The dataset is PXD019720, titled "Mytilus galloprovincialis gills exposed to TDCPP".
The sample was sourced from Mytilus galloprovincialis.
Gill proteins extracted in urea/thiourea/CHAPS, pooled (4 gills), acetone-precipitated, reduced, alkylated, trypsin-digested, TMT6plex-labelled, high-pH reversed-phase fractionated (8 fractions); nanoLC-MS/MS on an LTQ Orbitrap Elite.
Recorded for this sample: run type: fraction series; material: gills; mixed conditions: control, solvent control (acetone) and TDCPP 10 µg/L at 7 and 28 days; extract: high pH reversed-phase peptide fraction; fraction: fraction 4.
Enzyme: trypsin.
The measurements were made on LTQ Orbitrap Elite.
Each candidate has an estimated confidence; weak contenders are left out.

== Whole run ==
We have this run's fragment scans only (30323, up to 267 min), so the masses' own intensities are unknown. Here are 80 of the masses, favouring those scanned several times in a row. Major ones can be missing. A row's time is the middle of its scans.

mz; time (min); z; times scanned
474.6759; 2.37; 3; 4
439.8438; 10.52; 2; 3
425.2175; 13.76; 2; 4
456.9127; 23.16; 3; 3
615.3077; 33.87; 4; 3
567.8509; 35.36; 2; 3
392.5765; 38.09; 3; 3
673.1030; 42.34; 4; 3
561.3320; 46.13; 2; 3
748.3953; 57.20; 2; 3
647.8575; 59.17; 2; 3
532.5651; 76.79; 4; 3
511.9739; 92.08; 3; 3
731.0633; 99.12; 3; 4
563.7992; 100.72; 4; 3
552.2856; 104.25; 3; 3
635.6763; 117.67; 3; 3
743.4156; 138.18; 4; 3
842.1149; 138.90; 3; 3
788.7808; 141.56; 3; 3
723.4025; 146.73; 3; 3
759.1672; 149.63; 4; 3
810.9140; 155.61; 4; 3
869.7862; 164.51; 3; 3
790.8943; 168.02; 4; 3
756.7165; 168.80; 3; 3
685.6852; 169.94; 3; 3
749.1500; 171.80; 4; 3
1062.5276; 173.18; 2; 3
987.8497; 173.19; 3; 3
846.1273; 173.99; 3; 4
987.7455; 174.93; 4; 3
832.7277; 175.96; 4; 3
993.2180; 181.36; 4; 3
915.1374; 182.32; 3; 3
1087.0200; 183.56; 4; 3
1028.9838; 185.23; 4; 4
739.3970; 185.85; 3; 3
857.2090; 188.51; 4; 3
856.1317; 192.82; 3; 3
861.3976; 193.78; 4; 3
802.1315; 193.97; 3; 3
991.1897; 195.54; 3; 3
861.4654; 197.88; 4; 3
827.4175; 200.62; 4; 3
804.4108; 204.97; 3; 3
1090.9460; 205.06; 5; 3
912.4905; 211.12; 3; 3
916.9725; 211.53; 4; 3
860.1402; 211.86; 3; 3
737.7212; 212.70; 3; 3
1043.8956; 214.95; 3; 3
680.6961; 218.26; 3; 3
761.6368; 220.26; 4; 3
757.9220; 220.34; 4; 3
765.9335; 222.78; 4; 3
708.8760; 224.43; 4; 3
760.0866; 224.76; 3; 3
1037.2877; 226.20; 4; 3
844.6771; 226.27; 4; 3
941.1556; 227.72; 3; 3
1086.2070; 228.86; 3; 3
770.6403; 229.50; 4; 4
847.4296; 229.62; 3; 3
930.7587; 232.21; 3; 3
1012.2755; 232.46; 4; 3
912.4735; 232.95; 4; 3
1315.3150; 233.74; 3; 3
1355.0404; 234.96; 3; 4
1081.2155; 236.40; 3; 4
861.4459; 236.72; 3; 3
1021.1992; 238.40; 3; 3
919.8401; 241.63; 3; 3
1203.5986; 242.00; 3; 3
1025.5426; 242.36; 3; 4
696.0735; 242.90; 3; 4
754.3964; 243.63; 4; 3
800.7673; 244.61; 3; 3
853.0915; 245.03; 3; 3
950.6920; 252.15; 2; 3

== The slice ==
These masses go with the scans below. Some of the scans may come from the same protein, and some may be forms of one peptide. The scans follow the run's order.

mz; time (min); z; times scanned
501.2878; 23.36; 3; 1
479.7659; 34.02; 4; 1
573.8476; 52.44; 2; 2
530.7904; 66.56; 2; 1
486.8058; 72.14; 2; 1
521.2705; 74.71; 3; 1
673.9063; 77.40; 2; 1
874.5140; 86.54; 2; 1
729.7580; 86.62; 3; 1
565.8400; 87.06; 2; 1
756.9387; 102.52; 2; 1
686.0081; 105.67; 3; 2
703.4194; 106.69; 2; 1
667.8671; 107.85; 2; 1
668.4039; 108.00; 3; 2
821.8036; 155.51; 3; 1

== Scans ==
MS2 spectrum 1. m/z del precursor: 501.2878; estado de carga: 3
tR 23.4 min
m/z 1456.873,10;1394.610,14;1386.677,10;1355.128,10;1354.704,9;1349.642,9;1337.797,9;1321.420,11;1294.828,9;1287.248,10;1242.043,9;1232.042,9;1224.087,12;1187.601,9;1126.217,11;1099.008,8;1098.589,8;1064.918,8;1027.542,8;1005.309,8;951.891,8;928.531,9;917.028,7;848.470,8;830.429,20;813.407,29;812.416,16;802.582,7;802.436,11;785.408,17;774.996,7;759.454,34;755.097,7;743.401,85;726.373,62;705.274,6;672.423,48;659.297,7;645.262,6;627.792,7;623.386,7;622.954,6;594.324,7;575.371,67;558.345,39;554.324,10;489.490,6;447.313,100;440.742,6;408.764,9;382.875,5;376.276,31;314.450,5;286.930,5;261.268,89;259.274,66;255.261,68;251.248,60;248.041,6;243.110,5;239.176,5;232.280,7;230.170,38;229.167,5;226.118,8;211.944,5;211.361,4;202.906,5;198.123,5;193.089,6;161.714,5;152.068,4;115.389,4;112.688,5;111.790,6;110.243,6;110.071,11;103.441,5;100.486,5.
Candidates, best first:
1) [TMT6plex]-RGQGDSPQAK[TMT6plex] | near certain, 99%
Source protein: Vinculin (MGAL_10B058989, A0A8B6BJ49)
What each peak is:
y2 447.313
b5 743.401
y3 575.371
b5-NH3 726.373
y4 672.423
y3-NH3 558.345
whole tag 230.170
y5 759.454
y1 376.276
b6-NH3 813.407
b6 830.429
b6-H2O 812.416
a6 802.436
b3-NH3 554.324
PQ internal 226.118
PQ-CO internal 198.123
GQG internal 243.110

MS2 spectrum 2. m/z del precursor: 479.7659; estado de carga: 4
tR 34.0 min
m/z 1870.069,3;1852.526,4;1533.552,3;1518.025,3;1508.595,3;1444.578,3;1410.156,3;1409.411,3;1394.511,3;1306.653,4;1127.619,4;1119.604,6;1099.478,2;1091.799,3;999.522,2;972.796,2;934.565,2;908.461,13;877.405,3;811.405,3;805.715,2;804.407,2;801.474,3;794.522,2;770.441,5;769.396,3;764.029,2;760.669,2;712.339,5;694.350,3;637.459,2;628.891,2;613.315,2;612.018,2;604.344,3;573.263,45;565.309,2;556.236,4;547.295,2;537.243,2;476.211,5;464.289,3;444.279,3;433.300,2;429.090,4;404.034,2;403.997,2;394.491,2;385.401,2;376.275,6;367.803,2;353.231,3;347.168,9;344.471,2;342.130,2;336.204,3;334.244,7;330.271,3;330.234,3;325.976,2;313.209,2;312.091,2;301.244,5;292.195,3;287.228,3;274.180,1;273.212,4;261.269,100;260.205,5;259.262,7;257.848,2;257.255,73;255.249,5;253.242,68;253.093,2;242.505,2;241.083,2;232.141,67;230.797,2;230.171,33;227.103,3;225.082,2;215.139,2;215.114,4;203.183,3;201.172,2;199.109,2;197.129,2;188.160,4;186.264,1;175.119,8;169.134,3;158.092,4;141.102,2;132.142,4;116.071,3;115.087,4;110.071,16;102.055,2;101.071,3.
Candidates, best first:
1) [TMT6plex]-M[Oxidation]K[TMT6plex]QEPVRPEDGR | near certain, 99%
Source protein: Ras homolog gene family, member A (MGAL_10B023051, A0A8B6BV11)
What each peak is:
y2 232.141
y5 573.263
whole tag 230.171
y8-NH3 908.461
y3 347.168
y1 175.119
y6-NH3 712.339
y4 476.211
y1-NH3 158.092
y2-NH3 215.114
y5-NH3 556.236
y7-NH3 811.405
imm(Q) 101.071
PVR internal 353.231
PVRPED internal 694.350
imm(E) 102.055
PED internal 342.130

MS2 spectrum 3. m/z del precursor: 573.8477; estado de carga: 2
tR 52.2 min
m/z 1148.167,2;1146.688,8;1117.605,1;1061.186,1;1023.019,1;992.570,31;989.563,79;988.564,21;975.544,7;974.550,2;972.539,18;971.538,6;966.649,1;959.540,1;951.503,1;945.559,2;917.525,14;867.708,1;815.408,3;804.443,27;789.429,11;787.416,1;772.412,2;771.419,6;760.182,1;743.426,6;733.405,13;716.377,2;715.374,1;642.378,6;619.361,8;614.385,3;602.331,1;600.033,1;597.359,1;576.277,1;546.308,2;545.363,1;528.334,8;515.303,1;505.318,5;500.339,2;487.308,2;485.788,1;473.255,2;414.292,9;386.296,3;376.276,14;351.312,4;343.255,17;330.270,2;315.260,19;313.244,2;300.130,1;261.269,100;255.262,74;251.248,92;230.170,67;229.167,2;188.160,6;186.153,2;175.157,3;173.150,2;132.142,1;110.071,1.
Candidates, best first:
1) [TMT6plex]-LANSS[Dehydrated]SK[TMT6plex] | long shot, 35%
2) [TMT6plex]-LANSSS[Dehydrated]K[TMT6plex] | long shot, 35%
3) [TMT6plex]-LANS[Dehydrated]SSK[TMT6plex] | long shot, 15%
The site of the modification is ambiguous.
Source protein: Cullin-1 (MGAL_10B050468, A0A8B6H982)
What each peak is for the first candidate:
whole tag 230.170
y6 804.443
a1 315.260
b1 343.255
y1 376.276
y5 733.405
b2 414.292
parent 1146.688
y4 619.361
b3 528.334
b6 771.419
a6 743.426
a2 386.296
y5-NH3 716.377
a3 500.339
y6-NH3 787.416
y3-NH3 515.303
b4-H2O 597.359
y4-NH3 602.331

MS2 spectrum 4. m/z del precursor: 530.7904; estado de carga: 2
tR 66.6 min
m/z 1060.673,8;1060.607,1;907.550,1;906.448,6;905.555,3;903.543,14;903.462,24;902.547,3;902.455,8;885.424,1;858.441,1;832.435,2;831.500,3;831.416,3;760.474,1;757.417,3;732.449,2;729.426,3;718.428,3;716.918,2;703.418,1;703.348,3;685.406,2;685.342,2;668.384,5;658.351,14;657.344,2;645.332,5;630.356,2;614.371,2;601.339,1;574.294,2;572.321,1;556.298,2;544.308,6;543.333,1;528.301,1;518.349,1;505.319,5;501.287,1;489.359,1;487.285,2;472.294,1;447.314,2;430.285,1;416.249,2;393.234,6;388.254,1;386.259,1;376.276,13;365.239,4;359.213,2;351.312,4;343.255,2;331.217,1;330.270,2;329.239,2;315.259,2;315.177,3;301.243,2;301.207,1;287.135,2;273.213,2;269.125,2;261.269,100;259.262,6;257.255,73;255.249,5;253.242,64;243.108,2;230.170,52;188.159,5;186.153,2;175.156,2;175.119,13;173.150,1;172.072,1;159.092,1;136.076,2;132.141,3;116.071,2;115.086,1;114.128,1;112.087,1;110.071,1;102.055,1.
Candidates, best first:
1) [TMT6plex]-WAGNVER | very likely, 90%
Source protein: Vinculin (MGAL_10B058989, A0A8B6BJ49)
What each peak is:
whole tag 230.170
b4 658.351
y1 175.119
b3 544.308
y6 645.332
b5 757.417
a5 729.426
a4 630.356
b1 416.249
b2 487.285
y5 574.294
y2-NH3 287.135
imm(W) 159.092
a1 388.254
imm(E) 102.055
imm(R-NH3) 112.087

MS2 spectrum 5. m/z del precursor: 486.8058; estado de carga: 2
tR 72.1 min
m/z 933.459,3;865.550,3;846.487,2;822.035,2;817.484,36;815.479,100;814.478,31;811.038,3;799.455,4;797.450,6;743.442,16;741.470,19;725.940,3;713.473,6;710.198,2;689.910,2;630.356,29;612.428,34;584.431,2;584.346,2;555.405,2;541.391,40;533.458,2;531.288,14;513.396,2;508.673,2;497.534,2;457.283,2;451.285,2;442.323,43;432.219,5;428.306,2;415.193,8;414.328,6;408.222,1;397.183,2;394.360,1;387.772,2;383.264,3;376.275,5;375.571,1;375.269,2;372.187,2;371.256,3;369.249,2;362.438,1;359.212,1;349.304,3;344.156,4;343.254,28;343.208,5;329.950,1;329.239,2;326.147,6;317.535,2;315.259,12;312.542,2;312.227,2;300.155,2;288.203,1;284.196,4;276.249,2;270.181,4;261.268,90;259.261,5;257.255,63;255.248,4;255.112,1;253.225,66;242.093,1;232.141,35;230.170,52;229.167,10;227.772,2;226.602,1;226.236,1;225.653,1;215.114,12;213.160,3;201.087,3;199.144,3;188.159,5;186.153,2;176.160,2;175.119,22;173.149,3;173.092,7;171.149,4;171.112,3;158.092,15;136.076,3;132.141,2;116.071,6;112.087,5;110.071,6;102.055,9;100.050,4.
Candidates, best first:
1) [TMT6plex]-LVVAEGR | near certain, 98%
Source protein: Vinculin (MGAL_10B058989, A0A8B6BJ49)
What each peak is:
whole tag 230.170
b2 442.323
b3 541.391
y2 232.141
b4 612.428
y6 630.356
b1 343.254
y1 175.119
b5 741.470
y1-NH3 158.092
y5 531.288
a1 315.259
y2-NH3 215.114
imm(E) 102.055
y4-NH3 415.193
a2 414.328
a5 713.473
y4 432.219
imm(R-NH3) 112.087
VVA internal 270.181
y3-NH3 344.156
a3 513.396
VAE internal 300.155
a4 584.431

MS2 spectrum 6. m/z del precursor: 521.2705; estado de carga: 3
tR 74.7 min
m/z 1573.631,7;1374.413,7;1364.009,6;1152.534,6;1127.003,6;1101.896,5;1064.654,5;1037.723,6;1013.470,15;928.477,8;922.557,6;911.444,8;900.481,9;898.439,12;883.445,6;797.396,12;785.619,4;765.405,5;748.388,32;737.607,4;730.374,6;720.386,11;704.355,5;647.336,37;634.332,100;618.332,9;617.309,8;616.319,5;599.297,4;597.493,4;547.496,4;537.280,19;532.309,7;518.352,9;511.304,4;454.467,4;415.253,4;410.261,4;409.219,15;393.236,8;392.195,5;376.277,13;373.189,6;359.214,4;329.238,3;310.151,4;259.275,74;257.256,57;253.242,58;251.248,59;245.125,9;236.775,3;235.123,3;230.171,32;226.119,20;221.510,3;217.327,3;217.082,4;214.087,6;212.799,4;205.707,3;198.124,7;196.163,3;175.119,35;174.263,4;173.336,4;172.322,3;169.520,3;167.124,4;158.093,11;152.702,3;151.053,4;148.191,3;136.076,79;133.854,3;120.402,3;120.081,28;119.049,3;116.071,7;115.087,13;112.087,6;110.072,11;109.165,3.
Candidates, best first:
1) [TMT6plex]-YRDTYPQFSR | near certain, 99%
Source protein: TEPP protein (MGAL_10B057165, A0A8B6EWV8)
What each peak is:
y5 634.332
imm(Y) 136.076
b3-NH3 647.336
y1 175.119
b4-NH3 748.388
whole tag 230.171
imm(F) 120.081
PQ internal 226.119
y4 537.280
y3 409.219
y8 1013.470
y6 797.396
y7 898.439
y1-NH3 158.093
a5 900.481
y2-NH3 245.125
b5 928.477
b1 393.236
b5-NH3 911.444
y5-NH3 617.309
PQ-CO internal 198.124
b2-NH3 532.309
y9-NH3 1152.534
PQF internal 373.189
imm(R-NH3) 112.087
y5-H2O 616.319
y3-NH3 392.195
b4 765.405
DT internal 217.082

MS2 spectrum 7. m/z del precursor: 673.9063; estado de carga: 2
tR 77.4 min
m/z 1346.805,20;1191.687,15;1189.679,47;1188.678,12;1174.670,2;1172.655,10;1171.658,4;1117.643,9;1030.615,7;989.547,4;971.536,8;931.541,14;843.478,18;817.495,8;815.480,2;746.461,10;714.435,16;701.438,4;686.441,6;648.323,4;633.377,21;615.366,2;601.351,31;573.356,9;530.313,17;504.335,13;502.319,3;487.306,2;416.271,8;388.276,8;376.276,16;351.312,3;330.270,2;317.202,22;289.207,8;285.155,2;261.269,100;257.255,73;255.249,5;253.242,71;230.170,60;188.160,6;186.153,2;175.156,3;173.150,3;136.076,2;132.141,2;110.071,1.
Candidates, best first:
1) [TMT6plex]-SVNAIEQK[TMT6plex] | near certain, 99%
Source protein: Vinculin (MGAL_10B058989, A0A8B6BJ49)
What each peak is:
whole tag 230.170
b4 601.351
b1 317.202
y3 633.377
parent 1346.805
b6 843.478
b3 530.313
b5 714.435
y1 376.276
y6 931.541
y2 504.335
y4 746.461
a4 573.356
a1 289.207
b2 416.271
y5 817.495
a2 388.276
b7 971.536
y7 1030.615
a5 686.441
a3 502.319
y3-H2O 615.366
a6 815.480
y2-NH3 487.306
VNA internal 285.155

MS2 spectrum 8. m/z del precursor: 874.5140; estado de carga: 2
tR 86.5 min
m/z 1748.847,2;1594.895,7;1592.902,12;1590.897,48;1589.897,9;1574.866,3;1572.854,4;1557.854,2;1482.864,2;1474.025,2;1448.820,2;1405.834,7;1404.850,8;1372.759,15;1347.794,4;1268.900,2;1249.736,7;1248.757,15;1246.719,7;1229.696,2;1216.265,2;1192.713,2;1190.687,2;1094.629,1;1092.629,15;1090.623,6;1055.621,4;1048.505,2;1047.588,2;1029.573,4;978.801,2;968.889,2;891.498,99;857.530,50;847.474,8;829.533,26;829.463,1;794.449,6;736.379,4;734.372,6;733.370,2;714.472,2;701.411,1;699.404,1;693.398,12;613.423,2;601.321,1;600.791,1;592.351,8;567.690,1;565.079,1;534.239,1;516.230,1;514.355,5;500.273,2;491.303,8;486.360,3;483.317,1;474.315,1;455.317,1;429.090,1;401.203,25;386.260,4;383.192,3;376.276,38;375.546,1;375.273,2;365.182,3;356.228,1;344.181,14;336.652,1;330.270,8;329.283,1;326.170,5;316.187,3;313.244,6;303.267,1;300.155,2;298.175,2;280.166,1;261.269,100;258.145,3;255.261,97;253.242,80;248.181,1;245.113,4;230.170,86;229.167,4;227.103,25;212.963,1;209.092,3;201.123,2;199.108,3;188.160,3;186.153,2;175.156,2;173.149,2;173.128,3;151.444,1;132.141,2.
Candidates, best first:
1) [Acetyl]-TTVGVK[TMT6plex]PTTTDK[TMT6plex] | near certain, 99%
Source protein: TEPP protein (MGAL_10B057165, A0A8B6EWV8)
What each peak is:
y6 891.498
whole tag 230.170
b6 857.530
y1 376.276
a6 829.533
b4 401.203
b2-H2O 227.103
y7 1248.757
b11 1372.759
b3 344.181
y4 693.398
y3 592.351
y9 1404.850
y2 491.303
y5 794.449
GVK[TMT6plex] internal 514.355
b3-H2O 326.170
b8 1055.621
b2 245.113
a3 316.187
b4-H2O 383.192
TVG internal 258.145
VGVK[TMT6plex] internal 613.423
b5 500.273
PTT internal 300.155
PTTTD internal 516.230

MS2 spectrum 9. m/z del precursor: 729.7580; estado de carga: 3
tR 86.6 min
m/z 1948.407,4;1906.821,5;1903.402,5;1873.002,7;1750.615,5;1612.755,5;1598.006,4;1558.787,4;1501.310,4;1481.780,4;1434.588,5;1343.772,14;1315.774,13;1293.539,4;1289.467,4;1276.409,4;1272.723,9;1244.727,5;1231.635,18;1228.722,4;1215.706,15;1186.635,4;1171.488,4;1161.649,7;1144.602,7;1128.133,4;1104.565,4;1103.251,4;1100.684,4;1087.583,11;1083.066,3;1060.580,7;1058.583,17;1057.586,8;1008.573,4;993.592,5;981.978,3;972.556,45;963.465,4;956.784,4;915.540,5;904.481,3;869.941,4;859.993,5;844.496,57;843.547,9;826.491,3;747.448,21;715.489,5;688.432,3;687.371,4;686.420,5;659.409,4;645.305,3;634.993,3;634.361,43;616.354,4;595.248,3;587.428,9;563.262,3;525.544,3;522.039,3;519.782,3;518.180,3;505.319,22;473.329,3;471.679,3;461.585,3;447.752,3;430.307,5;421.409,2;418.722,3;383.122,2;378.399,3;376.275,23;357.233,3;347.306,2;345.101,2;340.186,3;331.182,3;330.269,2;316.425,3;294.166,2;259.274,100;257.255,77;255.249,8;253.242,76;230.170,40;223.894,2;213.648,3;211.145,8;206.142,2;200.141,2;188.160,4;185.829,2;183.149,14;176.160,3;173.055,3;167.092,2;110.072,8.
Candidates, best first:
1) [TMT6plex]-K[TMT6plex]QQLSGN[Deamidated]GAPIEEK[TMT6plex] | near certain, 99%
Source protein: Signal transducer and activator of transcription 5B (MGAL_10B092482, A0A8B6EWX1)
What each peak is:
y5 844.496
y7 972.556
y3 634.361
whole tag 230.170
y1 376.275
y2 505.319
y4 747.448
y10 1231.635
b7 1215.706
b9 1343.772
a9 1315.774
y8 1087.583
b1 587.428
b8 1272.723
b3 843.547
y9 1144.602
b2 715.489
y6 915.540
b6 1100.684
y3-H2O 616.354
PIE internal 340.186
y5-H2O 826.491

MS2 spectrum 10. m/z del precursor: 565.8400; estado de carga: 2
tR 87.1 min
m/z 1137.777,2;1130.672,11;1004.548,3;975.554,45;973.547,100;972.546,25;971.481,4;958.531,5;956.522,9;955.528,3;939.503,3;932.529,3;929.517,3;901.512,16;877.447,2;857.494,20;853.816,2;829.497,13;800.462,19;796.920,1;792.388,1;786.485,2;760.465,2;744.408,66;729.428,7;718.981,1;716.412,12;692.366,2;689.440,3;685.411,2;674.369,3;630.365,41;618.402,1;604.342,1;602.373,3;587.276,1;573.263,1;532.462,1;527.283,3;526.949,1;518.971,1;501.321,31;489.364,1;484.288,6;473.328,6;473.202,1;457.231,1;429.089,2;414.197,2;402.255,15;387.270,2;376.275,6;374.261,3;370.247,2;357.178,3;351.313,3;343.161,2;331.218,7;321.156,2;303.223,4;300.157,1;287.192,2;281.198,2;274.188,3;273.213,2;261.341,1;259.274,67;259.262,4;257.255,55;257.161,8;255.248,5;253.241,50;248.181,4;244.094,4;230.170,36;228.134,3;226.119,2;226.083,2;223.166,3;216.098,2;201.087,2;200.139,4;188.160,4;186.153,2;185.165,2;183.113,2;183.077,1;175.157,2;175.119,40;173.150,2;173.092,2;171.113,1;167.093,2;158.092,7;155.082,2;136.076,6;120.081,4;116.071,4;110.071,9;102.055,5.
Candidates, best first:
1) [TMT6plex]-TAVENLVR | near certain, 99%
Source protein: Vinculin (MGAL_10B058989, A0A8B6BJ49)
What each peak is:
b5 744.408
b4 630.365
y1 175.119
whole tag 230.170
b3 501.321
b6 857.494
y7 800.462
b2 402.255
a6 829.497
a5 716.412
parent 1130.672
y2-NH3 257.161
y6 729.428
y1-NH3 158.092
b1 331.218
y4-NH3 484.288
a3 473.328
imm(E) 102.055
a1 303.223
y2 274.188
ENL internal 357.178
a4 602.373
a2 374.261
AVEN internal 414.197
y3 387.270
VEN internal 343.161
y3-NH3 370.247
AVE internal 300.157

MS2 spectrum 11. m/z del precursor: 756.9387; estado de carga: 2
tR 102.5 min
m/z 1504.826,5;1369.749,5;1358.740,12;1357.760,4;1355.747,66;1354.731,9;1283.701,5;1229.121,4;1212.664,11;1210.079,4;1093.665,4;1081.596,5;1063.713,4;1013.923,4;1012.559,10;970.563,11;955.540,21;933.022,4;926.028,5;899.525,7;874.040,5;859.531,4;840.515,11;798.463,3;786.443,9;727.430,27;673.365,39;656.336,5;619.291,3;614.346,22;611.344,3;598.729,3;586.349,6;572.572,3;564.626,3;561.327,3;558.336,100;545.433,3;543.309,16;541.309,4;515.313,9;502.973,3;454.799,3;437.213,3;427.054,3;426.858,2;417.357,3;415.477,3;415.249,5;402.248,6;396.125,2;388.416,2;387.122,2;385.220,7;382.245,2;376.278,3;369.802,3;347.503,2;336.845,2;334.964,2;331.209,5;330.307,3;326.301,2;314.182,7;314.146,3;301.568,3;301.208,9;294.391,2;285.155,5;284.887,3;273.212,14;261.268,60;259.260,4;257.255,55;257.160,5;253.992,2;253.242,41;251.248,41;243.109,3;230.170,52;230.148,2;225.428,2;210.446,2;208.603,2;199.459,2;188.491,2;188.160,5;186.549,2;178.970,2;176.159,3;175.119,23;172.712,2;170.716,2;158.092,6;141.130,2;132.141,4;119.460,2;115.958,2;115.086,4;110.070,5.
Candidates, best first:
1) [TMT6plex]-ANQALIN[Deamidated]GVAGVR | near certain, 99%
Source protein: Vinculin (MGAL_10B058989, A0A8B6BJ49)
What each peak is:
y6 558.336
whole tag 230.170
y7 673.365
b5 727.430
y1 175.119
b4 614.346
b7 955.540
b3 543.309
a1 273.212
y12 1212.664
b6 840.515
y10 970.563
b8 1012.559
a3 515.313
b1 301.208
y8 786.443
y4-NH3 385.220
y9 899.525
y3-NH3 314.182
y4 402.248
a4 586.349
y1-NH3 158.092
GVAG internal 285.155
y2-NH3 257.160
y3 331.209
y7-NH3 656.336
b2 415.249
y11-NH3 1081.596
y6-NH3 541.309
NQA internal 314.146
NQ internal 243.109

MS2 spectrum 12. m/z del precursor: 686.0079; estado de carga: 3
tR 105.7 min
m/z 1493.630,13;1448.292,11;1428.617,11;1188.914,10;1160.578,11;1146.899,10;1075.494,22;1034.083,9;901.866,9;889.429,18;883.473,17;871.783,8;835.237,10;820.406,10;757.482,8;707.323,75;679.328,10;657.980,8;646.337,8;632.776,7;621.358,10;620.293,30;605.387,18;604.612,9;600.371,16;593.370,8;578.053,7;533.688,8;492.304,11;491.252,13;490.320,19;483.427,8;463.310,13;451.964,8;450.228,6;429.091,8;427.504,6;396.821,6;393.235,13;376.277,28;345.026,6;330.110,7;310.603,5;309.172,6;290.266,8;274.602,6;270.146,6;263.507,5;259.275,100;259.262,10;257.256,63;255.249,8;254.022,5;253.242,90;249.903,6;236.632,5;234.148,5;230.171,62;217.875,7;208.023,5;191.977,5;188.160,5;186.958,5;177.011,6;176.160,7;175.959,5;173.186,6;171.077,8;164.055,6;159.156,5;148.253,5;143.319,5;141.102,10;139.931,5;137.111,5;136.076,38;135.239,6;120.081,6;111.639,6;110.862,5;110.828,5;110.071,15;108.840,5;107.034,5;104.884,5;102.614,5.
Candidates, best first: no confident match

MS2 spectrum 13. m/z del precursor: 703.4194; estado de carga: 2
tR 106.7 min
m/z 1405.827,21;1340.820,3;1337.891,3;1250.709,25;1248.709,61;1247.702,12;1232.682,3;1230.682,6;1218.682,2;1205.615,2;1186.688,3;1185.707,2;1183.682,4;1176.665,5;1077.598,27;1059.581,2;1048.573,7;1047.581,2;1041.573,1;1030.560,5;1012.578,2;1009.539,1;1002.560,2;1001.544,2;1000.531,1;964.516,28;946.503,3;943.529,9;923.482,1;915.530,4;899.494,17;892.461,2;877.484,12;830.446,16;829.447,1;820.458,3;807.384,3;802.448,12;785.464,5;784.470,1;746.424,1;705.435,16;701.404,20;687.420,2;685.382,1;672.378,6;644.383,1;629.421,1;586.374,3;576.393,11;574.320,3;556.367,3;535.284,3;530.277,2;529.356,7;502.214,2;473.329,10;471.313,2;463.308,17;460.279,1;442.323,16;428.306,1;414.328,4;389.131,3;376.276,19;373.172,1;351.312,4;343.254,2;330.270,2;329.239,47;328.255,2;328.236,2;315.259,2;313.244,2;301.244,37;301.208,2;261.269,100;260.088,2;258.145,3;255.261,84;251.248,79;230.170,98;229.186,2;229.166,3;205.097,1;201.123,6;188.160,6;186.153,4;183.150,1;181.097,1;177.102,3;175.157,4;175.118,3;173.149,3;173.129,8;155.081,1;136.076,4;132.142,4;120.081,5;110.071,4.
Candidates, best first:
1) [TMT6plex]-VISGDELSK[TMT6plex] | near certain, 99%
Source protein: ADF-H domain-containing protein (MGAL_10B009277, A0A8B6CEA7)
What each peak is:
whole tag 230.170
b1 329.239
a1 301.244
y7 964.516
y8 1077.598
parent 1405.827
b5 701.404
y1 376.276
y2 463.308
b6 830.446
y4 705.435
b2 442.323
y6 877.484
y5-H2O 802.448
y3 576.393
b7 943.529
b3 529.356
b8 1030.560
a7 915.530
a2 414.328
y5 820.458
b4 586.374
ISG internal 258.145
SGDE internal 389.131
y7-H2O 946.503
y4-H2O 687.420
y8-H2O 1059.581
SGD internal 260.088
ISGD internal 373.172

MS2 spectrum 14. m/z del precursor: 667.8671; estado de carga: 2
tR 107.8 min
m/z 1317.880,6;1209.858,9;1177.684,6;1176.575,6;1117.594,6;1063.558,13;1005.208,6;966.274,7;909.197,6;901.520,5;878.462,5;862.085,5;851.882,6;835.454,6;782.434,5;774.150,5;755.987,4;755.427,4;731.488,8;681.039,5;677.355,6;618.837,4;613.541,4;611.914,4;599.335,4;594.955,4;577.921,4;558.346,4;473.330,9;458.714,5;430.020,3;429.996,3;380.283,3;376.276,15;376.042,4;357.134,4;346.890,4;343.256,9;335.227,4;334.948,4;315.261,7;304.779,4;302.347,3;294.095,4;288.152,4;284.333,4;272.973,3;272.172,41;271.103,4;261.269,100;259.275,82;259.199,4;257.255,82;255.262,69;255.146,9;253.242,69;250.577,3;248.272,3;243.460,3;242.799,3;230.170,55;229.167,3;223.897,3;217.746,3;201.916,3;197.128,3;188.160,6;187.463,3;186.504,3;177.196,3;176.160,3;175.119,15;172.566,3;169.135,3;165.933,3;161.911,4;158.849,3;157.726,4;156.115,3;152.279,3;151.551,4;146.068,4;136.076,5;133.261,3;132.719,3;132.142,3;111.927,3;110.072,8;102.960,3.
Candidates, best first:
1) [TMT6plex]-LTGGYNLDPR | toss-up, 60%
Source protein: Secreted protein (MGAL_10B028571, A0A8B6FMV8), if the peptide is right
What each peak is:
whole tag 230.170
y2 272.172
y1 175.119
b8 1063.558
a3 473.330
y2-NH3 255.146
b1 343.256
a1 315.261
b6 835.454
imm(Y) 136.076
b4 558.346

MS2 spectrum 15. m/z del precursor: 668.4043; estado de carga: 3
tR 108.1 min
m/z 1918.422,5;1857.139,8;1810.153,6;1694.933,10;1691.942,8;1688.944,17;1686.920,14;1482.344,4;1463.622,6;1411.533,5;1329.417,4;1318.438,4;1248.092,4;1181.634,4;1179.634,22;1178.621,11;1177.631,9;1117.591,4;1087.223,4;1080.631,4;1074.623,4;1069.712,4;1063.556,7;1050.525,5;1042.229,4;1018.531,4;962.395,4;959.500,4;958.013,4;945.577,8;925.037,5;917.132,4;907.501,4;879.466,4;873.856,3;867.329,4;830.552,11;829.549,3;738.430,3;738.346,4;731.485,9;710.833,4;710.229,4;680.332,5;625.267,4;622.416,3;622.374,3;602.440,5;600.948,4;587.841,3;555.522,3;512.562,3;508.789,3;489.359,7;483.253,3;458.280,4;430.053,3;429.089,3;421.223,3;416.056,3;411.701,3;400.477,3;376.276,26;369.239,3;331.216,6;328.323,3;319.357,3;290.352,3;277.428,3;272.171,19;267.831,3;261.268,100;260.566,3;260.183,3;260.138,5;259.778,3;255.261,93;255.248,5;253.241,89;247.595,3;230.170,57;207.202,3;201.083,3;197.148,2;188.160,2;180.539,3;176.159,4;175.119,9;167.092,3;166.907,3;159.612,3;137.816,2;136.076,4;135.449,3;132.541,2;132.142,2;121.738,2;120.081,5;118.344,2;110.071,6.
Candidates, best first:
1) [TMT6plex]-TGPSK[TMT6plex]EDVELIK[TMT6plex] | very likely, 90%
Source protein: U2 small nuclear ribonucleoprotein A (MGAL_10B017429, A0A8B6HLT9)
What each peak is:
whole tag 230.170
y1 376.276
y5 830.552
y4 731.485
y6 945.577
y2 489.359
b1 331.216
y3 602.440
y7 1074.623

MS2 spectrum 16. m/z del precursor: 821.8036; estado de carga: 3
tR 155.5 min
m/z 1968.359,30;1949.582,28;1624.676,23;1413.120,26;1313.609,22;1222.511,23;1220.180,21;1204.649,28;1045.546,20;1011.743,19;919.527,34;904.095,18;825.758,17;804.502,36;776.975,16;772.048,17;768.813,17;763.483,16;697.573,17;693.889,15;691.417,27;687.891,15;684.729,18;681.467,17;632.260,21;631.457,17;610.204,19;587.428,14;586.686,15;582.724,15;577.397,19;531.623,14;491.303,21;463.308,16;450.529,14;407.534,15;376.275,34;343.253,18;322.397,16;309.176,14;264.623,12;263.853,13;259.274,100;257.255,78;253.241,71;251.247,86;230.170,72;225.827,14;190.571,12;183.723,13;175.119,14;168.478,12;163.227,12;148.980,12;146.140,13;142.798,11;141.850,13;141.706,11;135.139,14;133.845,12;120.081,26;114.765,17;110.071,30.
Candidates, best first:
1) [TMT6plex]-K[TMT6plex]PDFEEVQLDITVDK[TMT6plex] | very likely, 90%
Source protein: Titin (MGAL_10B013764, A0A8B6D7X2)
What each peak is:
whole tag 230.170
y5 804.502
y1 376.275
y6 919.527
b6 1204.649
y4 691.417
imm(F) 120.081
y2 491.303
b1 587.428

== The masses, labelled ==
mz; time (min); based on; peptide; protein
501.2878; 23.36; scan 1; [TMT6plex]-RGQGDSPQAK[TMT6plex]; Vinculin (A0A8B6BJ49)
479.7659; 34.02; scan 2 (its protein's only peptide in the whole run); [TMT6plex]-M[Oxidation]K[TMT6plex]QEPVRPEDGR; Ras homolog gene family, member A (A0A8B6BV11) (rests on one peptide)
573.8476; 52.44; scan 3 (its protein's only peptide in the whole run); [TMT6plex]-LANSS[Dehydrated]SK[TMT6plex] (site uncertain); Cullin-1 (A0A8B6H982) (rests on one peptide)
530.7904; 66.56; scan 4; [TMT6plex]-WAGNVER; Vinculin (A0A8B6BJ49)
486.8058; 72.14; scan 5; [TMT6plex]-LVVAEGR; Vinculin (A0A8B6BJ49)
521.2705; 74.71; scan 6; [TMT6plex]-YRDTYPQFSR; TEPP protein (A0A8B6EWV8)
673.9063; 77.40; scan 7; [TMT6plex]-SVNAIEQK[TMT6plex]; Vinculin (A0A8B6BJ49)
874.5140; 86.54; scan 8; [Acetyl]-TTVGVK[TMT6plex]PTTTDK[TMT6plex]; TEPP protein (A0A8B6EWV8)
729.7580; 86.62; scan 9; [TMT6plex]-K[TMT6plex]QQLSGN[Deamidated]GAPIEEK[TMT6plex]; Signal transducer and activator of transcription 5B (A0A8B6EWX1)
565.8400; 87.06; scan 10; [TMT6plex]-TAVENLVR; Vinculin (A0A8B6BJ49)
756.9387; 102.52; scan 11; [TMT6plex]-ANQALIN[Deamidated]GVAGVR; Vinculin (A0A8B6BJ49)
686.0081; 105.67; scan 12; no label; -
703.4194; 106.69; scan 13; [TMT6plex]-VISGDELSK[TMT6plex]; ADF-H domain-containing protein (A0A8B6CEA7)
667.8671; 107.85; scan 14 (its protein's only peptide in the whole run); [TMT6plex]-LTGGYNLDPR (uncertain); Secreted protein (A0A8B6FMV8), if the peptide is right (rests on one peptide)
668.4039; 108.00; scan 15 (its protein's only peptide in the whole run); [TMT6plex]-TGPSK[TMT6plex]EDVELIK[TMT6plex]; U2 small nuclear ribonucleoprotein A (A0A8B6HLT9) (rests on one peptide)
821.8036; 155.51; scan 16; [TMT6plex]-K[TMT6plex]PDFEEVQLDITVDK[TMT6plex]; Titin (A0A8B6D7X2)

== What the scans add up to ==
- Scans 1, 4, 5, 7, 10 and 11: 6 peptides of Vinculin (MGAL_10B058989, A0A8B6BJ49). These scans cover residues 48-55, 267-274, 413-419, 453-462, 595-601 and 713-725 of its 972 residues.
- Scans 6 and 8: 2 peptides of TEPP protein (MGAL_10B057165, A0A8B6EWV8). These scans cover residues 2-13 and 189-198 of its 206 residues.